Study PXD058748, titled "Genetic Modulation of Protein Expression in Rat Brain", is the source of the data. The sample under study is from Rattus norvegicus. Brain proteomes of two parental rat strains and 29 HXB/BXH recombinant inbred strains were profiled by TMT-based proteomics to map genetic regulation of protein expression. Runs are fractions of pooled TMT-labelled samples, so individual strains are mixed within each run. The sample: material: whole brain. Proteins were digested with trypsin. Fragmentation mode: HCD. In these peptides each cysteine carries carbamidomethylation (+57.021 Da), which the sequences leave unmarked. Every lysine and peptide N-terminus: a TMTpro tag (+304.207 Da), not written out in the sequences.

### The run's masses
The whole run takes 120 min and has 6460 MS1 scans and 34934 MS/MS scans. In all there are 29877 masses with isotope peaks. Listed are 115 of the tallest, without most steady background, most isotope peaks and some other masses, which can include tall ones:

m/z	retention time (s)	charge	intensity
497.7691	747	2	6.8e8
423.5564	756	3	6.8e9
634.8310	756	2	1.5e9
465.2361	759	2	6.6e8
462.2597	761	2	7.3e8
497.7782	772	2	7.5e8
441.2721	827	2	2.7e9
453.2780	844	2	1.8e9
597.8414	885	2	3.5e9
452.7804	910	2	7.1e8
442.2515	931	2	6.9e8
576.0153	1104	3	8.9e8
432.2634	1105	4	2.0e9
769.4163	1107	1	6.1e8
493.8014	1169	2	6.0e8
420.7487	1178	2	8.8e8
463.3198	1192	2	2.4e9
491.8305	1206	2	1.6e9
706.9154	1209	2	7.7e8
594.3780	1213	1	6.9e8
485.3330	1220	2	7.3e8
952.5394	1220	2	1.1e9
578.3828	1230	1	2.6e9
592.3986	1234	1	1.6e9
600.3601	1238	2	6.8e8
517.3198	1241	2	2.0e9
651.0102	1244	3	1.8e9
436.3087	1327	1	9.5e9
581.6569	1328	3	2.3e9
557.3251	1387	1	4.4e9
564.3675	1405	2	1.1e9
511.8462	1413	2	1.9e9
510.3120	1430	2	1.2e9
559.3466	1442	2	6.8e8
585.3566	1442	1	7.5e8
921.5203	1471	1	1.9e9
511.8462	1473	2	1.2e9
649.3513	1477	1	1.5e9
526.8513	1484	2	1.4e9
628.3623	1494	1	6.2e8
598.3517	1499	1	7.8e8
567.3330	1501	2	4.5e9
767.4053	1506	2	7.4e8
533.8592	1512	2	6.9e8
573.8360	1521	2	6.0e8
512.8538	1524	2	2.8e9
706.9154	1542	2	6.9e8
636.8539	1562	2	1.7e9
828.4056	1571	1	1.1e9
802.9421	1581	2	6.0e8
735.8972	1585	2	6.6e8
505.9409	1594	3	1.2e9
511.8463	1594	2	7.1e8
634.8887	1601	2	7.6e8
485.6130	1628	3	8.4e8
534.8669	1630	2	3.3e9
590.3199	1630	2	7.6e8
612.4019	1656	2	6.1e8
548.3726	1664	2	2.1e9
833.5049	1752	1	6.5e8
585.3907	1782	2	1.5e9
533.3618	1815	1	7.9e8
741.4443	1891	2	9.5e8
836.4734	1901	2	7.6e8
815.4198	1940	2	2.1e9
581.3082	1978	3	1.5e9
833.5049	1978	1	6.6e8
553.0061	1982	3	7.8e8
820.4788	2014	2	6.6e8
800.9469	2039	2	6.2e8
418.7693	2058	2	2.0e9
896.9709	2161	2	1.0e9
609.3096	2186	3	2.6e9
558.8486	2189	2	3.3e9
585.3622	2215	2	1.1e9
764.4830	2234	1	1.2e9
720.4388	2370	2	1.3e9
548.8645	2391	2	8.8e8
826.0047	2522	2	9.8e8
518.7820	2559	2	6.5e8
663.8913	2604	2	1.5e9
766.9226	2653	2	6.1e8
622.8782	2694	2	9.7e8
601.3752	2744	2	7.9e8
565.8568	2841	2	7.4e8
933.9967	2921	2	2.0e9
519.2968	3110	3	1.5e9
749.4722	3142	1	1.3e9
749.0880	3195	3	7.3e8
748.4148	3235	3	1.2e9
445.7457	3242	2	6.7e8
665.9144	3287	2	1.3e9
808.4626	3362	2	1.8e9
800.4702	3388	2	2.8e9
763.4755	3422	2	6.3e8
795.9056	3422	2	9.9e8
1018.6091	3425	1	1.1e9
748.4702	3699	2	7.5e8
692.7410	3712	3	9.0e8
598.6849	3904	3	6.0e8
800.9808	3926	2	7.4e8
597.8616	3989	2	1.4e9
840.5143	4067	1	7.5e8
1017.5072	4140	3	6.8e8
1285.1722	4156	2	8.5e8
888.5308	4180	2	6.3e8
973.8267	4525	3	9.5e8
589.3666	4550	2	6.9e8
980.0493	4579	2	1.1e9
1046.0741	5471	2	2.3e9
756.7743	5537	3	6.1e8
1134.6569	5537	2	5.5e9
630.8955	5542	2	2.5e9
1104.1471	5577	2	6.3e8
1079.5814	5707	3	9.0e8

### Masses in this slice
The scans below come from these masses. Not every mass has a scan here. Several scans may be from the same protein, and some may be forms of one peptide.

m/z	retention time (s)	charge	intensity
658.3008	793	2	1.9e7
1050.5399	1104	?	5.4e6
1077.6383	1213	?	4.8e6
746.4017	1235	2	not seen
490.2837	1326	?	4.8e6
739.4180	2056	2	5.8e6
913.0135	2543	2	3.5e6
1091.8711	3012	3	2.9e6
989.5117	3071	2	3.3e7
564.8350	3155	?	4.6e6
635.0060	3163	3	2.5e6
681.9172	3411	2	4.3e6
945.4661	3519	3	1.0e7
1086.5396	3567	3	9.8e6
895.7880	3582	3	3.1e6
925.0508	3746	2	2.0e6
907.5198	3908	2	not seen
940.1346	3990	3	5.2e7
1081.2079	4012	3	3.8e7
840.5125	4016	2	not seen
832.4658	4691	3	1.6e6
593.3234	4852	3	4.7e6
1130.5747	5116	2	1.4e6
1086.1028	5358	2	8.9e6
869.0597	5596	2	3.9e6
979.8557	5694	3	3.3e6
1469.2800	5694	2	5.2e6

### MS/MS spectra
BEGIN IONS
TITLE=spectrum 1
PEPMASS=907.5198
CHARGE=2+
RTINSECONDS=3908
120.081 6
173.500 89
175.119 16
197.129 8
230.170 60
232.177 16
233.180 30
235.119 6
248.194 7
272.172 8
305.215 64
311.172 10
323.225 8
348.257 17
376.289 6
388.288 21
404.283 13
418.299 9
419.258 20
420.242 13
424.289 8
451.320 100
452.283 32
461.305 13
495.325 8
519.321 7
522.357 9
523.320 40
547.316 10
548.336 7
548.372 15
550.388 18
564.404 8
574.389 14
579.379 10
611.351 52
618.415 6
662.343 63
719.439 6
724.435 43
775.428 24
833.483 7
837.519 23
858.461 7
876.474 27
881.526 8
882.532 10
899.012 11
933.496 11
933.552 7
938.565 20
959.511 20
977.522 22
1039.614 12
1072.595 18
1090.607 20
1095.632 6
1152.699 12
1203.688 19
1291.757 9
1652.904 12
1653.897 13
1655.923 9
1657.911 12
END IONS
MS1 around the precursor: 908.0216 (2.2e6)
Interpretation: NQDLTTILCK
Reliability: near certain
Runners-up: none in contention
Source protein: Plexin C1 (Plxnc1, A0A8I5ZKT8)
Annotation: cleaved tag = 305.215; b1 = 419.258; y1 = 451.320; a2 = 519.321; b2 = 547.316; y2 = 611.351; b3 = 662.343; y3 = 724.435; b4 = 775.428; y4 = 837.519; b5-H2O = 858.461; b5 = 876.474; parent-NH3²⁺ = 899.012; y5 = 938.565; b6-H2O = 959.511; b6 = 977.522; y6 = 1039.614; b7-H2O = 1072.595; b7 = 1090.607; y7 = 1152.699; b8 = 1203.688

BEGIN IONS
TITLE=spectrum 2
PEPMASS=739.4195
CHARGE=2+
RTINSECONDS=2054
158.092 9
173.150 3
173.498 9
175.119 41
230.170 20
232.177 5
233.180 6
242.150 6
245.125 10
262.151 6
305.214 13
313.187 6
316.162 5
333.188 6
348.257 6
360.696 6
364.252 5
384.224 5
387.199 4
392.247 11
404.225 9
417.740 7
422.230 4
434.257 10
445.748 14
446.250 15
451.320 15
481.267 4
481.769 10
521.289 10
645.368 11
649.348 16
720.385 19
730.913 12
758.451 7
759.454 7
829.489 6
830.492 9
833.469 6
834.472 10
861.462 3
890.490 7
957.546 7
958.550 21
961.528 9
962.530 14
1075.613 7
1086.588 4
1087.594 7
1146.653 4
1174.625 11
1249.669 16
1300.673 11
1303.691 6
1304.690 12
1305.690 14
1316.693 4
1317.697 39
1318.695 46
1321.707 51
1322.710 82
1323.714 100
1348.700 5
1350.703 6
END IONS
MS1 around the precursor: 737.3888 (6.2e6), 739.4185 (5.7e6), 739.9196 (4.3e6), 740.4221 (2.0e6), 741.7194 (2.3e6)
Interpretation: SEQAIGAIAASR
Reliability: near certain
Runners-up: none in contention
Source protein: Plexin C1 (Plxnc1, A0A8I5ZKT8)
Annotation: y1-NH3 = 158.092; y1 = 175.119; internal-AIG = 242.150; y2-NH3 = 245.125; y2 = 262.151; cleaved tag = 305.214; internal-QAI = 313.187; y3-NH3 = 316.162; y3 = 333.188; a1 = 364.252; y4-NH3 = 387.199; b1 = 392.247; y4 = 404.225; b2 = 521.289; y7 = 645.368; b3 = 649.348; b4 = 720.385; y8 = 758.451; y9 = 829.489; b5 = 833.469; b6 = 890.490; y10 = 957.546; b7 = 961.528; y11 = 1086.588

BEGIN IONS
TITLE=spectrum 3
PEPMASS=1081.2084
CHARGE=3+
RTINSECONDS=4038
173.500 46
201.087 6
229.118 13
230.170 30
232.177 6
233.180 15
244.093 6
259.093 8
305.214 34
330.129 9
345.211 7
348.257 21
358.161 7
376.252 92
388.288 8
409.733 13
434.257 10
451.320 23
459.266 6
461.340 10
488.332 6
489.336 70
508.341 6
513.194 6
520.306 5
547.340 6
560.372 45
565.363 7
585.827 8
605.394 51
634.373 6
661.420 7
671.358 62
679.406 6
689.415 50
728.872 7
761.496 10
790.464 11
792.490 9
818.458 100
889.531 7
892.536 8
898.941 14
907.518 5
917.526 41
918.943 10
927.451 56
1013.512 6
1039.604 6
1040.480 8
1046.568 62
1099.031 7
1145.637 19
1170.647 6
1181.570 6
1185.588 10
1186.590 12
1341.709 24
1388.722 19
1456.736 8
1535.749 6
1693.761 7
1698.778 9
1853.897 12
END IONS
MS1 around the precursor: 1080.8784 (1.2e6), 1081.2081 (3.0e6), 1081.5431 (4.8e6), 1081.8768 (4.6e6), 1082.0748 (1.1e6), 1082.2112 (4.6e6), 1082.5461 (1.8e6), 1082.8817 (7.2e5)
Interpretation: ALAEEVEVQDGPNEDGNMFMRPGK
Reliability: near certain
Runners-up: none in contention
Source protein: Cytochrome c-1 (Cyc1, D3ZFQ8)
Annotation: internal-AE = 201.087; internal-EV = 229.118; internal-QD = 244.093; internal-EE = 259.093; cleaved tag = 305.214; internal-AEE = 330.129; a1 = 348.257; internal-EEV = 358.161; b1 = 376.252; y1 = 451.320; a2 = 461.340; b2 = 489.336; y2 = 508.341; internal-PNEDG = 513.194; y6²⁺ = 520.306; b3 = 560.372; y7²⁺ = 585.827; y3 = 605.394; a4 = 661.420; y9²⁺ = 671.358; b4 = 689.415; y10²⁺ = 728.872; y4 = 761.496; a5 = 790.464; b5 = 818.458; a6 = 889.531; y5 = 892.536; y13²⁺ = 898.941; b6 = 917.526; y14-NH3²⁺ = 918.943; y14²⁺ = 927.451; y6 = 1039.604; y16-NH3²⁺ = 1040.480; b7 = 1046.568; b8 = 1145.637; y7 = 1170.647; y9 = 1341.709; b10 = 1388.722; y10 = 1456.736; y14 = 1853.897

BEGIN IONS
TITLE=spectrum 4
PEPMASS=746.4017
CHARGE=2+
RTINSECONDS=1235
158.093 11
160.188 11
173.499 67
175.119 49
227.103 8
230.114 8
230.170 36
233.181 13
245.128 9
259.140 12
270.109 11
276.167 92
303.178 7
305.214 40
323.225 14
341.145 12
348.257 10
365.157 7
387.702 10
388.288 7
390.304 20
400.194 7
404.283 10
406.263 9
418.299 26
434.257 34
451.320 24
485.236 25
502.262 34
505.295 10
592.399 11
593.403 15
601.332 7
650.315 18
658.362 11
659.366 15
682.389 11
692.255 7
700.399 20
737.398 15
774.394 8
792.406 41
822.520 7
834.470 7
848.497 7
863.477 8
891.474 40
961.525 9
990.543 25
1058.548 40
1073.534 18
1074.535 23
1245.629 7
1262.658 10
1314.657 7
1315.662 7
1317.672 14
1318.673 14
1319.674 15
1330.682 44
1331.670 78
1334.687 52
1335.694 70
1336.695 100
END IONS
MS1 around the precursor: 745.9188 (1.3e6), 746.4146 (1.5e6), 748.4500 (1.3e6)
Interpretation: EAGTEVVPETR
Reliability: near certain
Runners-up: none in contention
Source protein: KN motif and ankyrin repeat domains 3 (Kank3, F7FCJ4)
Annotation: y1-NH3 = 158.093; y1 = 175.119; internal-AGT = 230.114; y2-NH3 = 259.140; y2 = 276.167; cleaved tag = 305.214; a1 = 406.263; b1 = 434.257; y4-NH3 = 485.236; y4 = 502.262; b2 = 505.295; y5 = 601.332; y6-H2O = 682.389; y6 = 700.399; parent-H2O²⁺ = 737.398; b5-H2O = 774.394; b5 = 792.406; a6 = 863.477; b6 = 891.474; b7 = 990.543; y10 = 1058.548

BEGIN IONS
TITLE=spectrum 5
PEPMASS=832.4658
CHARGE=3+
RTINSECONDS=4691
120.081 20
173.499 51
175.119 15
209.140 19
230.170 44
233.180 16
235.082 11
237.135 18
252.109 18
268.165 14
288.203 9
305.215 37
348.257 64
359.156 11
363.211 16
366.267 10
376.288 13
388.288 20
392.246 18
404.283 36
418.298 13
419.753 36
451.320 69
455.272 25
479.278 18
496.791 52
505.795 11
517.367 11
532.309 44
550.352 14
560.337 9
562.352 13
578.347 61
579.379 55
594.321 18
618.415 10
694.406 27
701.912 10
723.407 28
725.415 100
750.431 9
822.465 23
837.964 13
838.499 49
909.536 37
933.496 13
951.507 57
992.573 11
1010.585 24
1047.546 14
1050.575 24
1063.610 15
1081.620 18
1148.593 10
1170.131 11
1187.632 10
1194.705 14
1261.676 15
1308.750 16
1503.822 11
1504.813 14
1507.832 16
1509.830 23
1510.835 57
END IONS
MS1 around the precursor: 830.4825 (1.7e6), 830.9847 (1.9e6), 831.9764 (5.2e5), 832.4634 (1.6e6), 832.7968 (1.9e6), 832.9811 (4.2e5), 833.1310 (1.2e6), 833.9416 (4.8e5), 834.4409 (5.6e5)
Interpretation: SSVFLATALNHVEQDQK
Reliability: near certain
Runners-up: none in contention
Source protein: Serine/threonine-protein kinase SMG1 (Smg1, A0A8I6GK52)
Annotation: F immonium = 120.081; internal-HV-CO = 209.140; internal-HV = 237.135; internal-NH = 252.109; cleaved tag = 305.215; b1 = 392.246; y1 = 451.320; b2 = 479.278; a3 = 550.352; b3-H2O = 560.337; y2-NH3 = 562.352; b3 = 578.347; y2 = 579.379; y7²⁺ = 594.321; y3 = 694.406; b11²⁺ = 723.407; b4 = 725.415; y4 = 822.465; b5 = 838.499; b6 = 909.536; y5-H2O = 933.496; y5 = 951.507; b7-H2O = 992.573; b7 = 1010.585; y6 = 1050.575; b8-H2O = 1063.610; b8 = 1081.620; y7 = 1187.632; b9 = 1194.705; b10 = 1308.750

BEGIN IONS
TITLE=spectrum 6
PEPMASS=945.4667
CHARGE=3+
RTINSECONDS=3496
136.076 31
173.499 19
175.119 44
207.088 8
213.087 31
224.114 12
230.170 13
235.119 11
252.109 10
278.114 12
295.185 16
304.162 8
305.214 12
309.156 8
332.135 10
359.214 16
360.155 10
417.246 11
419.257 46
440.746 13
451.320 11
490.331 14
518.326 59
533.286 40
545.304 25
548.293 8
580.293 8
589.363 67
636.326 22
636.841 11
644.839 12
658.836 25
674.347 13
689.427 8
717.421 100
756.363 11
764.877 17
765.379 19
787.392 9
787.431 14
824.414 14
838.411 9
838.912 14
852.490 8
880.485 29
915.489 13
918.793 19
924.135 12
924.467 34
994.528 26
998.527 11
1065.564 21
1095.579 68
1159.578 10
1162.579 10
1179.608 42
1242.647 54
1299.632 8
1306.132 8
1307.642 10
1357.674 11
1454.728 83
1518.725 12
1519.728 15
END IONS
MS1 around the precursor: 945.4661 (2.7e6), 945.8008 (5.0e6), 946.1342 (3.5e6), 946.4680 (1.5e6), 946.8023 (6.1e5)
Interpretation: NVAQYNANHPDFPM(+15.99)QIEQLER
Reliability: near certain
Runners-up: none in contention
Source protein: Cytoplasmic dynein 1 heavy chain 1 (Dync1h1, P38650)
Annotation: Y immonium = 136.076; y1 = 175.119; internal-PD = 213.087; internal-NH-CO = 224.114; internal-HP = 235.119; internal-NH = 252.109; internal-YN = 278.114; y2 = 304.162; cleaved tag = 305.214; internal-PDF = 360.155; y3 = 417.246; b1 = 419.257; a2 = 490.331; b2 = 518.326; y4 = 545.304; y9-CH4SO²⁺ = 548.293; y9²⁺ = 580.293; b3 = 589.363; b9²⁺ = 658.836; y5 = 674.347; a4 = 689.427; b4 = 717.421; b11-NH3²⁺ = 756.363; b11²⁺ = 764.877; b11²⁺+i = 765.379; y6 = 787.431; b12²⁺ = 838.411; b12²⁺+i = 838.912; a5 = 852.490; b5 = 880.485; y7 = 915.489; parent-CH4SO³⁺ = 924.135; parent-CH4SO³⁺+i = 924.467; b6 = 994.528; y8-CH4SO = 998.527; b7 = 1065.564; y9-CH4SO = 1095.579; y9 = 1159.578; b8-NH3 = 1162.579; b8 = 1179.608; y10-CH4SO = 1242.647; b9-NH3 = 1299.632; y11-CH4SO = 1357.674; y12-CH4SO = 1454.728; y12 = 1518.725; y12+i = 1519.728

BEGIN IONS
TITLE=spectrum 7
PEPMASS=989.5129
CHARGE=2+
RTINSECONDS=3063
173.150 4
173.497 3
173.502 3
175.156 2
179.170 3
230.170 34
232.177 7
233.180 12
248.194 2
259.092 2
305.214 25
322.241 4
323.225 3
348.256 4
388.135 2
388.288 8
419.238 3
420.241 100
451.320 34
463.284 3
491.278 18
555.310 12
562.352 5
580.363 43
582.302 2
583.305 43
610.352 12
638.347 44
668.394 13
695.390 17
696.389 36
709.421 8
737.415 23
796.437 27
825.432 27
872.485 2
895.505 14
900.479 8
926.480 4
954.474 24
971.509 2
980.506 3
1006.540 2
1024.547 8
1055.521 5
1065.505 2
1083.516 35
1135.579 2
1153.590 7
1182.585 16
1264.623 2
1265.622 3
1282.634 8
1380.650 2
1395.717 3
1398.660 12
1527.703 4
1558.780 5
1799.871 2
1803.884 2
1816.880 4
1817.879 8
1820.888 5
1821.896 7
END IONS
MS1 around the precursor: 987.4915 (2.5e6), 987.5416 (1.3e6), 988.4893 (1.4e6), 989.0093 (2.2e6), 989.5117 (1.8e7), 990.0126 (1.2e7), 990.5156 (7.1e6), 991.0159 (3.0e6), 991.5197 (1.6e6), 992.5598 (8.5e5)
Interpretation: DYIEEEVTDEK
Reliability: near certain
Runners-up: none in contention
Source protein: Rab3 GTPase-activating protein catalytic subunit (Fragments) (Rab3gap1, P69735)
Annotation: internal-EE = 259.092; cleaved tag = 305.214; internal-EEE = 388.135; b1 = 420.241; y1 = 451.320; a2 = 555.310; y2-H2O = 562.352; y2 = 580.363; b2 = 583.305; a3 = 668.394; y3 = 695.390; b3 = 696.389; y4 = 796.437; b4 = 825.432; y5 = 895.505; a5 = 926.480; b5 = 954.474; parent-H2O²⁺ = 980.506; y6-H2O = 1006.540; y6 = 1024.547; a6 = 1055.521; b6-H2O = 1065.505; b6 = 1083.516; y7-H2O = 1135.579; y7 = 1153.590; b7 = 1182.585; y8-H2O = 1264.623; b8-H2O = 1265.622; y8 = 1282.634; b9-H2O = 1380.650; y9 = 1395.717; b9 = 1398.660; b10 = 1527.703; y10 = 1558.780

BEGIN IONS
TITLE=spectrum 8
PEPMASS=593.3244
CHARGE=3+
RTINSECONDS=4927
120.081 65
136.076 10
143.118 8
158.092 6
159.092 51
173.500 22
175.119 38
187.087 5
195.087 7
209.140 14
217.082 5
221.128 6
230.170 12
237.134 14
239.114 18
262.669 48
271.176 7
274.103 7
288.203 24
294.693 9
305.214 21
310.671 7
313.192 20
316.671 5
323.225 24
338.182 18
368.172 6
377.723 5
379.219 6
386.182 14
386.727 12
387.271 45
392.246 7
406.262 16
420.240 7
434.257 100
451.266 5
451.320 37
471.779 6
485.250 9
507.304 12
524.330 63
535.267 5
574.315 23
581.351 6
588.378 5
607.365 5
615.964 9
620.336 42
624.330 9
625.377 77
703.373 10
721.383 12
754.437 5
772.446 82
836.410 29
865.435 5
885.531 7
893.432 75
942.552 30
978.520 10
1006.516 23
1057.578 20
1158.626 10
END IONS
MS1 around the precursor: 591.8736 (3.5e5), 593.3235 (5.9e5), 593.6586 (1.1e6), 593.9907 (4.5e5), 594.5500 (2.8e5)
Interpretation: EWTDGLFTHVLR
Reliability: near certain
Runners-up: none in contention
Source protein: Cytoplasmic dynein 1 heavy chain 1 (Dync1h1, P38650)
Annotation: F immonium = 120.081; y1-NH3 = 158.092; W immonium = 159.092; y1 = 175.119; internal-HV-CO = 209.140; internal-TD = 217.082; internal-HV = 237.134; internal-TH = 239.114; y4²⁺ = 262.669; y2-NH3 = 271.176; internal-TDG = 274.103; y2 = 288.203; cleaved tag = 305.214; y5²⁺ = 313.192; internal-THV = 338.182; internal-FTH-H2O = 368.172; y6-H2O²⁺ = 377.723; internal-FTH = 386.182; y6²⁺ = 386.727; y3 = 387.271; a1 = 406.262; b1 = 434.257; internal-THVL = 451.266; y8²⁺ = 471.779; internal-FTHV = 485.250; y4-NH3 = 507.304; y4 = 524.330; y5-H2O = 607.365; b2 = 620.336; y5 = 625.377; b3-H2O = 703.373; b3 = 721.383; y6-H2O = 754.437; y6 = 772.446; b4 = 836.410; a5 = 865.435; y7 = 885.531; b5 = 893.432; y8 = 942.552; a6 = 978.520; b6 = 1006.516; y9 = 1057.578; y10 = 1158.626

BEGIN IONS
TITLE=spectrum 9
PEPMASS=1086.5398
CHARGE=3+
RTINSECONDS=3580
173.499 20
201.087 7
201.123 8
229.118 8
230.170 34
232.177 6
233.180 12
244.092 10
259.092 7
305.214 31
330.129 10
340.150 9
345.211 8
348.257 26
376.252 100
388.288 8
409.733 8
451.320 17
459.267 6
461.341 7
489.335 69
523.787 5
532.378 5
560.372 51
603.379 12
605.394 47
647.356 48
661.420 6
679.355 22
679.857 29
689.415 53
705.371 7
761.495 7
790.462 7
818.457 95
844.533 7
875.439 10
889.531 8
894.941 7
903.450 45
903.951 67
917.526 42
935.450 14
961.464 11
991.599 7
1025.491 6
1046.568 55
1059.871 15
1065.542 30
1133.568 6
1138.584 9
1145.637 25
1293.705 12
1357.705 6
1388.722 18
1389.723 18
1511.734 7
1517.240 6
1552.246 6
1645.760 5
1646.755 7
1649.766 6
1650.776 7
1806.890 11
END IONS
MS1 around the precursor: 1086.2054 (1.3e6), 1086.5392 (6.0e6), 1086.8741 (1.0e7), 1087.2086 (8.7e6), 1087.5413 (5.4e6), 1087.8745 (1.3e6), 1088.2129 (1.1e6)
Relative to scan 3, this peptide measures about 15.99 Da heavier. Shared peaks include scan 3's b5, b6, b7, b8, b10, y1, y3 and y4. Moved by the same mass, divided by the ion's charge: scan 3's y9 to 1357.705, y9²⁺ to 679.355, y14²⁺ to 935.450.
Interpretation: ALAEEVEVQDGPNEDGNMFM(+15.99)RPGK
Reliability: toss-up
Runners-up: ALAEEVEVQDGPNEDGNM(+15.99)FMRPGK [toss-up]
Source protein: Cytochrome c-1 (Cyc1, D3ZFQ8)
Annotation (best match): internal-AE = 201.087; internal-EV-CO = 201.123; internal-EV = 229.118; internal-QD = 244.092; internal-EE = 259.092; cleaved tag = 305.214; internal-AEE = 330.129; a1 = 348.257; b1 = 376.252; y1 = 451.320; a2 = 461.341; b2 = 489.335; a3 = 532.378; b3 = 560.372; y3 = 605.394; y9-CH4SO²⁺ = 647.356; a4 = 661.420; y9²⁺ = 679.355; y9²⁺+i = 679.857; b4 = 689.415; y4 = 761.495; a5 = 790.462; b5 = 818.457; y5-CH4SO = 844.533; a6 = 889.531; y14-CH4SO²⁺ = 903.450; y14-CH4SO²⁺+i = 903.951; b6 = 917.526; y14²⁺ = 935.450; y23³⁺ = 961.464; y6-CH4SO = 991.599; b7 = 1046.568; b8 = 1145.637; y9-CH4SO = 1293.705; y9 = 1357.705; b10 = 1388.722; b10+i = 1389.723

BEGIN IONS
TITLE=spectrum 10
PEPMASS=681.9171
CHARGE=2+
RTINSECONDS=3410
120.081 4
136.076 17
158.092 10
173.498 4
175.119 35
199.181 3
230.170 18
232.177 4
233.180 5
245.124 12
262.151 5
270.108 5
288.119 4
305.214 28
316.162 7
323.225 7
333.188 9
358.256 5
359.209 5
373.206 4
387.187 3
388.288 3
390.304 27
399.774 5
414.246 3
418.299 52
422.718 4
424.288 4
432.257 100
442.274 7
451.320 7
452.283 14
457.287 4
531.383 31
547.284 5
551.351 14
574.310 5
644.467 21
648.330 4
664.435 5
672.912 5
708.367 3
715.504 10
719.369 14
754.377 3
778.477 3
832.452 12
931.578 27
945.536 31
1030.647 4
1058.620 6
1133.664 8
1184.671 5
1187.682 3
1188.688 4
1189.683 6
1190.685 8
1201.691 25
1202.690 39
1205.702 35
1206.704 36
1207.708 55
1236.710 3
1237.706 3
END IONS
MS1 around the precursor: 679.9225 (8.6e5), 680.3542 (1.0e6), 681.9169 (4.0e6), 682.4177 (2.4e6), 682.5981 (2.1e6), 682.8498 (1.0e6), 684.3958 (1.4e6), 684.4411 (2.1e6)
Interpretation: ILIATDVASR
Reliability: very likely
Runners-up: ILLATDVASR [long shot]
Source protein: RNA helicase (Ddx17, A6HSS3)
Annotation (best match): y1-NH3 = 158.092; y1 = 175.119; y2-NH3 = 245.124; y2 = 262.151; internal-ATD-H2O = 270.108; internal-ATD = 288.119; cleaved tag = 305.214; y3-NH3 = 316.162; y3 = 333.188; internal-ATDV = 387.187; a1 = 390.304; y4-H2O = 414.246; b1 = 418.299; y4 = 432.257; b2 = 531.383; y5 = 547.284; b3 = 644.467; y6 = 648.330; parent-H2O²⁺ = 672.912; b4 = 715.504; y7 = 719.369; y8 = 832.452; b6 = 931.578; y9 = 945.536; b7 = 1030.647

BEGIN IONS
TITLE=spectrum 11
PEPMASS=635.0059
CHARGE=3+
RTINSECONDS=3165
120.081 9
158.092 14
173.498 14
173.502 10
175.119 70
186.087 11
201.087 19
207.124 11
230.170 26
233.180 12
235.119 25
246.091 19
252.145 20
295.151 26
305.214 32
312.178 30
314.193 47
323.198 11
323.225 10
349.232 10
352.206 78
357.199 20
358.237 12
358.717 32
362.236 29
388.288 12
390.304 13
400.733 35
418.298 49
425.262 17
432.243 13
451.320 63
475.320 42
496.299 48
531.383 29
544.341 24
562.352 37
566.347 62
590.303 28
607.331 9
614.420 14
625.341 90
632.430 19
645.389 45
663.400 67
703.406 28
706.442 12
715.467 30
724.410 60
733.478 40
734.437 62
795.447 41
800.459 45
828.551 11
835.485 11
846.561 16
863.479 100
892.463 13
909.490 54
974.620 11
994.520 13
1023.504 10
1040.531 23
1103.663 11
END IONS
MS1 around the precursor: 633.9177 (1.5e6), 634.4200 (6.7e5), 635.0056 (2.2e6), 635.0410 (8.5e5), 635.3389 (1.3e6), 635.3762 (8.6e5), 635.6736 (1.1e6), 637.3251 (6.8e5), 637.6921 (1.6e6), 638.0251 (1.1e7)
Interpretation: GLSTAEMNAVEAIHR
Reliability: near certain
Runners-up: none in contention
Source protein: Suppressor of tumorigenicity 7 protein (St7, Q2IBD0)
Annotation: y1-NH3 = 158.092; y1 = 175.119; internal-NA = 186.087; internal-AE = 201.087; internal-MN = 246.091; y2-NH3 = 295.151; cleaved tag = 305.214; y2 = 312.178; b1 = 362.236; y3 = 425.262; b2 = 475.320; y4 = 496.299; b3-H2O = 544.341; b3 = 562.352; y5-H2O = 607.331; y5 = 625.341; b4-H2O = 645.389; b4 = 663.400; a5 = 706.442; y6 = 724.410; b5 = 734.437; y7 = 795.447; a6 = 835.485; b6 = 863.479; y8-NH3 = 892.463; y8 = 909.490; b7 = 994.520; y9-NH3 = 1023.504; y9 = 1040.531

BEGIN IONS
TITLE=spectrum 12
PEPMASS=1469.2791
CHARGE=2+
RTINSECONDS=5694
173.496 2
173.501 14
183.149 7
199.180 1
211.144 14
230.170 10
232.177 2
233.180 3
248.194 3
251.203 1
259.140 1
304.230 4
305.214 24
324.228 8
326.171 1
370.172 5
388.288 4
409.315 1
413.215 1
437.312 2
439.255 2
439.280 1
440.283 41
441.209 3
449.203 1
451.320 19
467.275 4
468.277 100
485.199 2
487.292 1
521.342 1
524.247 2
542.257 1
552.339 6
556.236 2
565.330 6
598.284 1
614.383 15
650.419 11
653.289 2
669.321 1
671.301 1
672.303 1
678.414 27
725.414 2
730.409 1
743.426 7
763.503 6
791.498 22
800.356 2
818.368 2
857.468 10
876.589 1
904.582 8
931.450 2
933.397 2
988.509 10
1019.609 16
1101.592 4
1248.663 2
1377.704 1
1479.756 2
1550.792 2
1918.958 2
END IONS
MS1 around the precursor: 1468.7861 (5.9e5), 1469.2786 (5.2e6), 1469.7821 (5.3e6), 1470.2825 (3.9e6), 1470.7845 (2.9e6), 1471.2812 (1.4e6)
Interpretation: YPLIIDPSGQATEFIMNEYK
Reliability: near certain
Runners-up: none in contention
Source protein: Cytoplasmic dynein 1 heavy chain 1 (Dync1h1, P38650)
Annotation: internal-PL-CO = 183.149; internal-PL = 211.144; cleaved tag = 305.214; internal-PLI = 324.228; internal-IDP = 326.171; internal-PSGQ = 370.172; internal-PLII = 437.312; internal-IIDP = 439.255; a1 = 440.283; internal-PSGQA = 441.209; internal-ATEF = 449.203; y1 = 451.320; b1 = 468.277; internal-PSGQAT = 542.257; internal-PLIID = 552.339; b2 = 565.330; y2 = 614.383; a3 = 650.419; b3 = 678.414; y3-H2O = 725.414; y3 = 743.426; a4 = 763.503; b4 = 791.498; y4 = 857.468; a5 = 876.589; b5 = 904.582; y5 = 988.509; b6 = 1019.609; y6 = 1101.592; y7 = 1248.663; y8 = 1377.704; y14 = 1918.958

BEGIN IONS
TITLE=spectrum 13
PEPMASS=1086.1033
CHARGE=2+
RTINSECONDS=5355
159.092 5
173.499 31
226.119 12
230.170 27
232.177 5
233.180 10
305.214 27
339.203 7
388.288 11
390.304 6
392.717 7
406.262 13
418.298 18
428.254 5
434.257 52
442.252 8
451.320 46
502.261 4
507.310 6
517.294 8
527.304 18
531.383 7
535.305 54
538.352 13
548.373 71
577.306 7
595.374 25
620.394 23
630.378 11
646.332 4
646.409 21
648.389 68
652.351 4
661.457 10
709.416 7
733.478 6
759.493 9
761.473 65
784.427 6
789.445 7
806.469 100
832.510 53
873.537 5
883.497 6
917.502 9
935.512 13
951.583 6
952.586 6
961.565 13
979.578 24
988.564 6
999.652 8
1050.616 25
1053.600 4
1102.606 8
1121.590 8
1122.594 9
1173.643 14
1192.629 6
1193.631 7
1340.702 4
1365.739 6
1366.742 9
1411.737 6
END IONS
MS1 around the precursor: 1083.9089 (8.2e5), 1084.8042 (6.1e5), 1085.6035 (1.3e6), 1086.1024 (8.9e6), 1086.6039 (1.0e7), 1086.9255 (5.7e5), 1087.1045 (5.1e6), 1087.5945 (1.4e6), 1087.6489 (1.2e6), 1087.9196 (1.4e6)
Interpretation: ETIIAFAWEPNGSK
Reliability: near certain
Runners-up: none in contention
Source protein: Eukaryotic translation initiation factor 3 subunit B (Eif3b, Q4G061)
Annotation: W immonium = 159.092; cleaved tag = 305.214; a1 = 406.262; b1 = 434.257; y1 = 451.320; a2 = 507.310; b2-H2O = 517.294; b2 = 535.305; y2 = 538.352; y3 = 595.374; a3 = 620.394; b3-H2O = 630.378; b3 = 648.389; y4 = 709.416; a4 = 733.478; b4 = 761.473; y5-NH3 = 789.445; y5 = 806.469; b5 = 832.510; y6-H2O = 917.502; y6 = 935.512; a6 = 951.583; a6+i = 952.586; b6-H2O = 961.565; b6 = 979.578; b7 = 1050.616; y7 = 1121.590; y7+i = 1122.594; y8 = 1192.629; y8+i = 1193.631; b9 = 1365.739; b9+i = 1366.742

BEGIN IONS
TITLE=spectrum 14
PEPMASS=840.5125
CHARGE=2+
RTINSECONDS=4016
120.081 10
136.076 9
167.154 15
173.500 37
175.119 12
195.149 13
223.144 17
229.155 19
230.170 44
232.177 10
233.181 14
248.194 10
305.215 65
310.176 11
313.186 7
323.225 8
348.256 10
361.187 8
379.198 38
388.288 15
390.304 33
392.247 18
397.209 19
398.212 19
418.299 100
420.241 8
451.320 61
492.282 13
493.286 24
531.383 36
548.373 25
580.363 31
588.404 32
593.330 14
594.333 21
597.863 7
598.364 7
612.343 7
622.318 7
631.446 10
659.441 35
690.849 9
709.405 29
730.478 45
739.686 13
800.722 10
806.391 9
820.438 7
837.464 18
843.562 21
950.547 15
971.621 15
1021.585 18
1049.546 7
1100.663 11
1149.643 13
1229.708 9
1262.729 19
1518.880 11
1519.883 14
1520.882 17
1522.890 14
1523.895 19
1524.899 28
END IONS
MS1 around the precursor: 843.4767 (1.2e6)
Interpretation: LLGAALQEEK
Reliability: near certain
Runners-up: none in contention
Source protein: Adenylyltransferase and sulfurtransferase MOCS3 (Mocs3, A0ABK0L1R3)
Annotation: cleaved tag = 305.215; internal-ALQ = 313.186; a1 = 390.304; b1 = 418.299; y1 = 451.320; b2 = 531.383; y2 = 580.363; b3 = 588.404; a4 = 631.446; b4 = 659.441; y3 = 709.405; b5 = 730.478; y4-NH3 = 820.438; y4 = 837.464; b6 = 843.562; y5 = 950.547; b7 = 971.621; y6 = 1021.585; b8 = 1100.663; y8 = 1149.643; b9 = 1229.708; y9 = 1262.729

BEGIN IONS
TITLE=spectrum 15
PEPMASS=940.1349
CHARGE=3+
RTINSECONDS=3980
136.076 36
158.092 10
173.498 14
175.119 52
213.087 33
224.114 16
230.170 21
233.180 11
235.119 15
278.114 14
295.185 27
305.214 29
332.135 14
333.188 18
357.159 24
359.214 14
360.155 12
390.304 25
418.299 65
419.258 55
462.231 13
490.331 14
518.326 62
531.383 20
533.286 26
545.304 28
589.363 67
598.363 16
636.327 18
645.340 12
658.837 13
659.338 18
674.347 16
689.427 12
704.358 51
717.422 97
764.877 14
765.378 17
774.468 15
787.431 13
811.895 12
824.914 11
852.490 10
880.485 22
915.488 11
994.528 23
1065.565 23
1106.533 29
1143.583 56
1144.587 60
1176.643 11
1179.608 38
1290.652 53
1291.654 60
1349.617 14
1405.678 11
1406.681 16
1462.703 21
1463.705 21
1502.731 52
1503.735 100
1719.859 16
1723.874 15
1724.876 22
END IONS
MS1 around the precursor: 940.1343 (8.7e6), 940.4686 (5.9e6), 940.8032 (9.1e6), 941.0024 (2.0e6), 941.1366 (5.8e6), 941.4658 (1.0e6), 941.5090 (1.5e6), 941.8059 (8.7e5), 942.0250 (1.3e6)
Relative to scan 6, this peptide measures about 16.00 Da lighter. Shared peaks include scan 6's b8, b9²⁺, b11²⁺, y1, y4, y5, y6 and y7. Moved by the same mass: scan 6's y9 to 1143.583, y12 to 1502.731.
Interpretation: NVAQYNANHPDFPMQIEQLER
Reliability: near certain
Runners-up: none in contention
Source protein: Cytoplasmic dynein 1 heavy chain 1 (Dync1h1, P38650)
Annotation: Y immonium = 136.076; y1-NH3 = 158.092; y1 = 175.119; internal-PD = 213.087; internal-HP = 235.119; internal-YN = 278.114; cleaved tag = 305.214; internal-PMQ = 357.159; internal-PDF = 360.155; b1 = 419.258; a2 = 490.331; b2 = 518.326; y4 = 545.304; b3 = 589.363; b9²⁺ = 658.837; b9²⁺+i = 659.338; y5 = 674.347; a4 = 689.427; b4 = 717.422; b11²⁺ = 764.877; b11²⁺+i = 765.378; y6 = 787.431; a5 = 852.490; b5 = 880.485; y7 = 915.488; b6 = 994.528; b7 = 1065.565; y9 = 1143.583; y9+i = 1144.587; b8 = 1179.608; y10 = 1290.652; y10+i = 1291.654; y11 = 1405.678; y11+i = 1406.681; y12 = 1502.731
Likely co-fragmented peptide: ILGADTSVDLEETGR (2+, m/z 940.50): y3 = 333.188; y4 = 462.231; b2 = 531.383; y6 = 704.358; b5 = 774.468; y10 = 1106.533; b9 = 1176.643; y13 = 1349.617; y14 = 1462.703

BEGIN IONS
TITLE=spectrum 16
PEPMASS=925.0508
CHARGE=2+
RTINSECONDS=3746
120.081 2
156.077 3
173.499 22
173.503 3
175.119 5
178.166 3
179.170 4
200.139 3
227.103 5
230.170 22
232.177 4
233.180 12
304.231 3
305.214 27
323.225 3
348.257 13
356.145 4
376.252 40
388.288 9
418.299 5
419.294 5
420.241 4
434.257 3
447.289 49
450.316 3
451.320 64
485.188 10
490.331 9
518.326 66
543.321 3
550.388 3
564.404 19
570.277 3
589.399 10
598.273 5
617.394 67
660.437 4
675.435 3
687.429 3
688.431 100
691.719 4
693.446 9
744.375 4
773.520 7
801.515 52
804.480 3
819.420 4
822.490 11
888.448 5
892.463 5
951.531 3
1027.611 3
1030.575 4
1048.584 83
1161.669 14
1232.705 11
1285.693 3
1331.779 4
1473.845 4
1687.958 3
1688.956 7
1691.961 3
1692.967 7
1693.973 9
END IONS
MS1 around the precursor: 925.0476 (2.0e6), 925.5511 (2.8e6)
Interpretation: AAAVALPEEELK
Reliability: near certain
Runners-up: none in contention
Source protein: Rab3 GTPase-activating protein catalytic subunit (Fragments) (Rab3gap1, P69735)
Annotation: internal-PE = 227.103; cleaved tag = 305.214; a1 = 348.257; internal-PEE = 356.145; b1 = 376.252; a2 = 419.294; b2 = 447.289; y1 = 451.320; internal-PEEE = 485.188; a3 = 490.331; b3 = 518.326; y2 = 564.404; a4 = 589.399; internal-PEEEL = 598.273; b4 = 617.394; a5 = 660.437; y3-H2O = 675.435; b5 = 688.431; y3 = 693.446; a6 = 773.520; b6 = 801.515; y4-H2O = 804.480; y4 = 822.490; y5 = 951.531; b8 = 1027.611; y6-H2O = 1030.575; y6 = 1048.584; y7 = 1161.669; y8 = 1232.705; b10 = 1285.693; y9 = 1331.779; y11 = 1473.845

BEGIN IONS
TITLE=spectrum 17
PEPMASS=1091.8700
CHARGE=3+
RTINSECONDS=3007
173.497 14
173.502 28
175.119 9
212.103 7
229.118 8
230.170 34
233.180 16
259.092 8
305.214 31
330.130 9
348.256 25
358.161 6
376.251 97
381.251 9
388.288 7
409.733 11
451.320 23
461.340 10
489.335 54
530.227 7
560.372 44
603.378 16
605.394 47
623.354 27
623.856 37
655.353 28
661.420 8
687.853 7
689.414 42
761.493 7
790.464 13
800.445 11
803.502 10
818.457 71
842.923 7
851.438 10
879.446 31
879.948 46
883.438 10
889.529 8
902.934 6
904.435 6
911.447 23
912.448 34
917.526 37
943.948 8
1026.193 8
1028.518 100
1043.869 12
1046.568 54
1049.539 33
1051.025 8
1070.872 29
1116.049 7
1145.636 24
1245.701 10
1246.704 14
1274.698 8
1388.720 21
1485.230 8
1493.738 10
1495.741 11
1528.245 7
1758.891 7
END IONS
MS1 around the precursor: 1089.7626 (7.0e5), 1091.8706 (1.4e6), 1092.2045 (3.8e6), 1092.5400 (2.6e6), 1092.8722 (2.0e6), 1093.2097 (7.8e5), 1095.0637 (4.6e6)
Compared with scan 3, this peptide measures about 31.98 Da heavier. Shared peaks include scan 3's b5, b6, b7, b8, b10, y1, y3 and y4.
Interpretation: ALAEEVEVQDGPNEDGNM(+15.99)FM(+15.99)RPGK
Reliability: near certain
Runners-up: none in contention
Source protein: Cytochrome c-1 (Cyc1, D3ZFQ8)
Annotation: internal-PN = 212.103; internal-EV = 229.118; internal-EE = 259.092; cleaved tag = 305.214; internal-AEE = 330.130; a1 = 348.256; internal-EEV = 358.161; b1 = 376.251; y4²⁺ = 381.251; y1 = 451.320; a2 = 461.340; b2 = 489.335; b3 = 560.372; y3 = 605.394; a4 = 661.420; b4 = 689.414; y4 = 761.493; a5 = 790.464; b5-H2O = 800.445; b5 = 818.457; a6 = 889.529; b6 = 917.526; b7 = 1046.568; b8 = 1145.636; b10 = 1388.720

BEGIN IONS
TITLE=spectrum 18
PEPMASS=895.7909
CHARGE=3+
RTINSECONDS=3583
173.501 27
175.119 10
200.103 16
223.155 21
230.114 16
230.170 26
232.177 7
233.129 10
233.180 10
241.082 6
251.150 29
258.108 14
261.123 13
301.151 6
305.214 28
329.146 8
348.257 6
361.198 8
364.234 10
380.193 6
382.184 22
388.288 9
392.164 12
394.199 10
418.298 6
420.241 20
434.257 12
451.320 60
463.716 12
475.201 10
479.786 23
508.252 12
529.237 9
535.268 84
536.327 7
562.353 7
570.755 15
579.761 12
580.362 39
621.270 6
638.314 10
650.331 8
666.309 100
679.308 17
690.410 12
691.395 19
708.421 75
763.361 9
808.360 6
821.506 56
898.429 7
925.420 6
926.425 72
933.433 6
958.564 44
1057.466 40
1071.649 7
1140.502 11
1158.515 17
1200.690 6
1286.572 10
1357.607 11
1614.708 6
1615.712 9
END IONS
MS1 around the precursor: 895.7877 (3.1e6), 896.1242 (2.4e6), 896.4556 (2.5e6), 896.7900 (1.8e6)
Interpretation: DDMPYMTQAQEIHLQEK
Reliability: near certain
Runners-up: none in contention
Source protein: Transient receptor potential cation channel subfamily M member 3 (Trpm3, A0A8I6ALW5)
Annotation: internal-QA = 200.103; internal-IH-CO = 223.155; internal-TQ = 230.114; internal-PY-CO = 233.129; internal-IH = 251.150; internal-QE = 258.108; internal-PY = 261.123; internal-TQA = 301.151; cleaved tag = 305.214; internal-AQE = 329.146; internal-IHL = 364.234; internal-EIH = 380.193; internal-MPY = 392.164; b1 = 420.241; y1 = 451.320; y5²⁺ = 479.786; internal-QEIH = 508.252; b2 = 535.268; y6²⁺ = 536.327; y2-H2O = 562.353; y2 = 580.362; internal-PYMTQ = 621.270; a3 = 638.314; b3 = 666.309; y3-H2O = 690.410; y3-NH3 = 691.395; y3 = 708.421; b4 = 763.361; y4 = 821.506; a5 = 898.429; b5 = 926.425; y5 = 958.564; b6 = 1057.466; y6 = 1071.649; b7-H2O = 1140.502; b7 = 1158.515; y7 = 1200.690; b8 = 1286.572; b9 = 1357.607; b11 = 1614.708; b11+i = 1615.712

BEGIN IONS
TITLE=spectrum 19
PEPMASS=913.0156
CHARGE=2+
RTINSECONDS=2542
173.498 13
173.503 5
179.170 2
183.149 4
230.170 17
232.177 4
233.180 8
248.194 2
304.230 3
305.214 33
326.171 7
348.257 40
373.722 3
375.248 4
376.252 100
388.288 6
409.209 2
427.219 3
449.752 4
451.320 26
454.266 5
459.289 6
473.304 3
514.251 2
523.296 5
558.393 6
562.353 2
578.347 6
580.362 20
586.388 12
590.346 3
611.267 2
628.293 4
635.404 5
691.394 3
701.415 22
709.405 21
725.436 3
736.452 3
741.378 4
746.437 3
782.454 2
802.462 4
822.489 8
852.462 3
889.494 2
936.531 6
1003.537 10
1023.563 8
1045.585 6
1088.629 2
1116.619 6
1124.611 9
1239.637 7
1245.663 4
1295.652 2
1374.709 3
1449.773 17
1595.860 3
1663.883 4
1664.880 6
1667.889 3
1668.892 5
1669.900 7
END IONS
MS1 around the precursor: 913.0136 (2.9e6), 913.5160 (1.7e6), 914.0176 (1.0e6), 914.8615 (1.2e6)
Interpretation: APIDTSNIEEK
Reliability: near certain
Runners-up: none in contention
Source protein: Exosome complex component RRP45 (Exosc9, Q4QR75)
Annotation: cleaved tag = 305.214; internal-PID = 326.171; a1 = 348.257; b1 = 376.252; internal-PIDT = 427.219; y1 = 451.320; b2 = 473.304; internal-PIDTS = 514.251; a3 = 558.393; y2-H2O = 562.353; y2 = 580.362; b3 = 586.388; internal-PIDTSN = 628.293; y3-H2O = 691.394; b4 = 701.415; y3 = 709.405; b5 = 802.462; y4 = 822.489; b6 = 889.494; y5 = 936.531; b7 = 1003.537; y6 = 1023.563; a8 = 1088.629; b8 = 1116.619; y7 = 1124.611; y8 = 1239.637; b9 = 1245.663; b10 = 1374.709; y10 = 1449.773

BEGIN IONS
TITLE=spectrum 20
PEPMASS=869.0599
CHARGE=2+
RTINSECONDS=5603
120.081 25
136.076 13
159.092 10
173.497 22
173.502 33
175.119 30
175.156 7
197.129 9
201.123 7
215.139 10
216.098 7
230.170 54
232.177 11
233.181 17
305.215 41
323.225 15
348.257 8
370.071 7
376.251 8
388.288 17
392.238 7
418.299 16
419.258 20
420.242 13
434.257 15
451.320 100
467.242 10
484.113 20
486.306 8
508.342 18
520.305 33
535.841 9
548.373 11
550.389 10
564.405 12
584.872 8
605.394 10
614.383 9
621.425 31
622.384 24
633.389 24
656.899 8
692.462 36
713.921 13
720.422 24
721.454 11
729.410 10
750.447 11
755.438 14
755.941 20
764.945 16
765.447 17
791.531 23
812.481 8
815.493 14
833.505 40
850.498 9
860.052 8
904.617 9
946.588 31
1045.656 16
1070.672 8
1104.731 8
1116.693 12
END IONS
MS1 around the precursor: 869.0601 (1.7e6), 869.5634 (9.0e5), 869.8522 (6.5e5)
Interpretation: NTISLLVAGLK
Reliability: near certain
Runners-up: none in contention
Source protein: Cytoplasmic dynein 1 heavy chain 1 (Dync1h1, P38650)
Annotation: internal-TI-H2O = 197.129; internal-IS = 201.123; internal-TI = 215.139; cleaved tag = 305.215; b1 = 419.258; y1 = 451.320; b2 = 520.305; y2 = 564.405; a3 = 605.394; y3 = 621.425; b3 = 633.389; y4 = 692.462; b4 = 720.422; y5 = 791.531; b5-H2O = 815.493; b5 = 833.505; parent-H2O²⁺ = 860.052; y6 = 904.617; b6 = 946.588; b7 = 1045.656; y8 = 1104.731; b8 = 1116.693

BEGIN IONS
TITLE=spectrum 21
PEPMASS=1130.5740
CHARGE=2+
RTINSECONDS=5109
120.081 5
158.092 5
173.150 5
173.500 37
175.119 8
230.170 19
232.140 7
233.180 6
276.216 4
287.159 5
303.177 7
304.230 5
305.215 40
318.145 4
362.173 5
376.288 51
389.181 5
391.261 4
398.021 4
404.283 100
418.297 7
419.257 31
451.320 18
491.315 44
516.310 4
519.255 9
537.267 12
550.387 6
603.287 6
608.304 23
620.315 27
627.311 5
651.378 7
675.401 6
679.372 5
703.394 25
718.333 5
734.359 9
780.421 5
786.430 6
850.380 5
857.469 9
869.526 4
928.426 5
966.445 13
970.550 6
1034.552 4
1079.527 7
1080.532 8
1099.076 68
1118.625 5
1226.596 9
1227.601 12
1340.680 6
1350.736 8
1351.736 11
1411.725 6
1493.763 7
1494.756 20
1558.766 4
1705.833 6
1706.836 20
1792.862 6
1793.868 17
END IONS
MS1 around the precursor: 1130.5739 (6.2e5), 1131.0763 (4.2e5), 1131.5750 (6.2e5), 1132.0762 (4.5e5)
Interpretation: VSPDM(+15.99)AIFITMNPGYAGR
Reliability: near certain
Runners-up: none in contention
Source protein: Cytoplasmic dynein 1 heavy chain 1 (Dync1h1, P38650)
Annotation: F immonium = 120.081; y1-NH3 = 158.092; y1 = 175.119; y2 = 232.140; y3 = 303.177; cleaved tag = 305.215; internal-PGY = 318.145; a1 = 376.288; internal-PGYA = 389.181; b1 = 404.283; b2 = 491.315; y6-NH3 = 603.287; y6 = 620.315; a4 = 675.401; b4 = 703.394; y7 = 734.359; b5-CH4SO = 786.430; b6-CH4SO = 857.469; y9 = 966.445; b7-CH4SO = 970.550; b7 = 1034.552; y10 = 1079.527; y10+i = 1080.532; y11 = 1226.596; y11+i = 1227.601; y14-CH4SO = 1493.763; y16-CH4SO = 1705.833; y17-CH4SO = 1792.862

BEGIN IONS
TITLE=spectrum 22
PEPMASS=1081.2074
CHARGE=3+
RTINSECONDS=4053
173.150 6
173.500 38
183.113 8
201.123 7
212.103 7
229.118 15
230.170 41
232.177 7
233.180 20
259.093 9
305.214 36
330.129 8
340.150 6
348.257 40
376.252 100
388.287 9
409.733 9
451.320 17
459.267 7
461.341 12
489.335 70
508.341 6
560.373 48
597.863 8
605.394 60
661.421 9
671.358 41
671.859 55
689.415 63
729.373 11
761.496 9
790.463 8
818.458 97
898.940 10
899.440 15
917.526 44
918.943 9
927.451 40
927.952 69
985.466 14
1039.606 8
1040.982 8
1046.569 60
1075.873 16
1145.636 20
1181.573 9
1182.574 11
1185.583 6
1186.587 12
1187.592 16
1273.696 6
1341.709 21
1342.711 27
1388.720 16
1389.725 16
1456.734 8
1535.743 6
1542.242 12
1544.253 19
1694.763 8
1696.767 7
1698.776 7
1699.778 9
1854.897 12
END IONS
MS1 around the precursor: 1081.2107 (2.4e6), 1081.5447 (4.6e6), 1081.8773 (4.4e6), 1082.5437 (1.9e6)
The same precursor as scan 3 and at about the same time. Recurring here: that scan's y3, y4, y6, y9, y9²⁺, y10, y13²⁺ and y14²⁺.
Interpretation: ALAEEVEVQDGPNEDGNMFMRPGK
Reliability: near certain
Runners-up: none in contention
Source protein: Cytochrome c-1 (Cyc1, D3ZFQ8)
Annotation: internal-EV-CO = 201.123; internal-PN = 212.103; internal-EV = 229.118; internal-EE = 259.093; cleaved tag = 305.214; internal-AEE = 330.129; a1 = 348.257; b1 = 376.252; y1 = 451.320; a2 = 461.341; b2 = 489.335; y2 = 508.341; b3 = 560.373; y3 = 605.394; a4 = 661.421; y9²⁺ = 671.358; y9²⁺+i = 671.859; b4 = 689.415; y4 = 761.496; a5 = 790.463; b5 = 818.458; y13²⁺ = 898.940; y13²⁺+i = 899.440; b6 = 917.526; y14-NH3²⁺ = 918.943; y14²⁺ = 927.451; y14²⁺+i = 927.952; y6 = 1039.606; b7 = 1046.569; b8 = 1145.636; b9 = 1273.696; y9 = 1341.709; y9+i = 1342.711; b10 = 1388.720; b10+i = 1389.725; y10 = 1456.734

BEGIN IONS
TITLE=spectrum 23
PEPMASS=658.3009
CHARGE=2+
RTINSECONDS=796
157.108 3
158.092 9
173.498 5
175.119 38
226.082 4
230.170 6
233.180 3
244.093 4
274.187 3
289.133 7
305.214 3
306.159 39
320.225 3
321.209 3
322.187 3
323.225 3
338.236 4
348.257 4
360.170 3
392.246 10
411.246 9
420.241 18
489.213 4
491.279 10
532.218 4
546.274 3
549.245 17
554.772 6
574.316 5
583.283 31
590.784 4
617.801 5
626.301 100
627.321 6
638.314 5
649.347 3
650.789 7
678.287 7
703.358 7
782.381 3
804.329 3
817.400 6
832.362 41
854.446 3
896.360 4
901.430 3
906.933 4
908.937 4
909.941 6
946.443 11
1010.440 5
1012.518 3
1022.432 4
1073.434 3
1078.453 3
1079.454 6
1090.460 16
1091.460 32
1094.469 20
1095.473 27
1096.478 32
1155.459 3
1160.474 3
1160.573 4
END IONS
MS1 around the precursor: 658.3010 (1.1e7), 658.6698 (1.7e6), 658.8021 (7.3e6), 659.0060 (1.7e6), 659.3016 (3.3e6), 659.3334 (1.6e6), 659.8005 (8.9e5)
Interpretation: DAM(+15.99)ENEMR
Reliability: near certain
Runners-up: none in contention
Source protein: MICOS complex subunit MIC60 (Immt, A0A8I6A9C1)
Annotation: y1-H2O = 157.108; y1-NH3 = 158.092; y1 = 175.119; y2-NH3 = 289.133; cleaved tag = 305.214; y2 = 306.159; a1 = 392.246; b1 = 420.241; b2 = 491.279; y4-NH3 = 532.218; y4 = 549.245; b3-CH4SO = 574.316; parent-CH4SO²⁺ = 626.301; b3 = 638.314; y5 = 678.287; b4-CH4SO = 703.358; b5-CH4SO = 817.400; y7-CH4SO = 832.362; y7 = 896.360; b6-CH4SO = 946.443; b6 = 1010.440

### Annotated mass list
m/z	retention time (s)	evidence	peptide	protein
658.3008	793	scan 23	DAM(+15.99)ENEMR	Immt
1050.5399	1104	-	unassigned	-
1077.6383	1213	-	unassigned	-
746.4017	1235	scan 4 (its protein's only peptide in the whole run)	EAGTEVVPETR	Kank3 (rests on one peptide)
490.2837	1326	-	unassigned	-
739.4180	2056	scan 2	SEQAIGAIAASR	Plxnc1
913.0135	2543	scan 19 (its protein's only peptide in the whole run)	APIDTSNIEEK	Exosc9 (rests on one peptide)
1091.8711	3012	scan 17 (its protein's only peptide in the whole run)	ALAEEVEVQDGPNEDGNM(+15.99)FM(+15.99)RPGK	Cyc1 (rests on one peptide)
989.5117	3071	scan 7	DYIEEEVTDEK	Rab3gap1
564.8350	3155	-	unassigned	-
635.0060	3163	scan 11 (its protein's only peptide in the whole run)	GLSTAEMNAVEAIHR	St7 (rests on one peptide)
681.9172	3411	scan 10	ILIATDVASR	Ddx17
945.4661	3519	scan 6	NVAQYNANHPDFPM(+15.99)QIEQLER	Dync1h1
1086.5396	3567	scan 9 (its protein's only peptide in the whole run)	ALAEEVEVQDGPNEDGNMFM(+15.99)RPGK (site uncertain)	Cyc1 (rests on one peptide)
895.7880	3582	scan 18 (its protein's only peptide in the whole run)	DDMPYMTQAQEIHLQEK	Trpm3 (rests on one peptide)
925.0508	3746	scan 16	AAAVALPEEELK	Rab3gap1
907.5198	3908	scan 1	NQDLTTILCK	Plxnc1
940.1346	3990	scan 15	NVAQYNANHPDFPMQIEQLER	Dync1h1
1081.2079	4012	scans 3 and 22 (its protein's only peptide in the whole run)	ALAEEVEVQDGPNEDGNMFMRPGK	Cyc1 (rests on one peptide)
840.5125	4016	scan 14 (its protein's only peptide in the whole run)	LLGAALQEEK	Mocs3 (rests on one peptide)
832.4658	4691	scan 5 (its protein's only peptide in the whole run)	SSVFLATALNHVEQDQK	Smg1 (rests on one peptide)
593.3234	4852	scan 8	EWTDGLFTHVLR	Dync1h1
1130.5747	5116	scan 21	VSPDM(+15.99)AIFITMNPGYAGR	Dync1h1
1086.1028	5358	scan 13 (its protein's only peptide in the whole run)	ETIIAFAWEPNGSK	Eif3b (rests on one peptide)
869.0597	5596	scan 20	NTISLLVAGLK	Dync1h1
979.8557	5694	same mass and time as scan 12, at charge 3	YPLIIDPSGQATEFIMNEYK	Dync1h1
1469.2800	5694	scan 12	YPLIIDPSGQATEFIMNEYK	Dync1h1

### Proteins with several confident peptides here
- Scans 1 and 2: 2 peptides of Plexin C1 (Plxnc1, A0A8I5ZKT8). These scans cover residues 227-238 and 1090-1099 of its 1759 residues.
- Scans 6, 8, 12, 15, 20 and 21: 5 peptides of Cytoplasmic dynein 1 heavy chain 1 (Dync1h1, P38650). These scans cover residues 797-807, 2006-2023, 2272-2283, 2466-2486 and 3584-3603 of its 4644 residues.
- Scans 7 and 16: 2 peptides of Rab3 GTPase-activating protein catalytic subunit (Fragments) (Rab3gap1, P69735). These scans cover residues 500-510 and 698-709 of its 775 residues.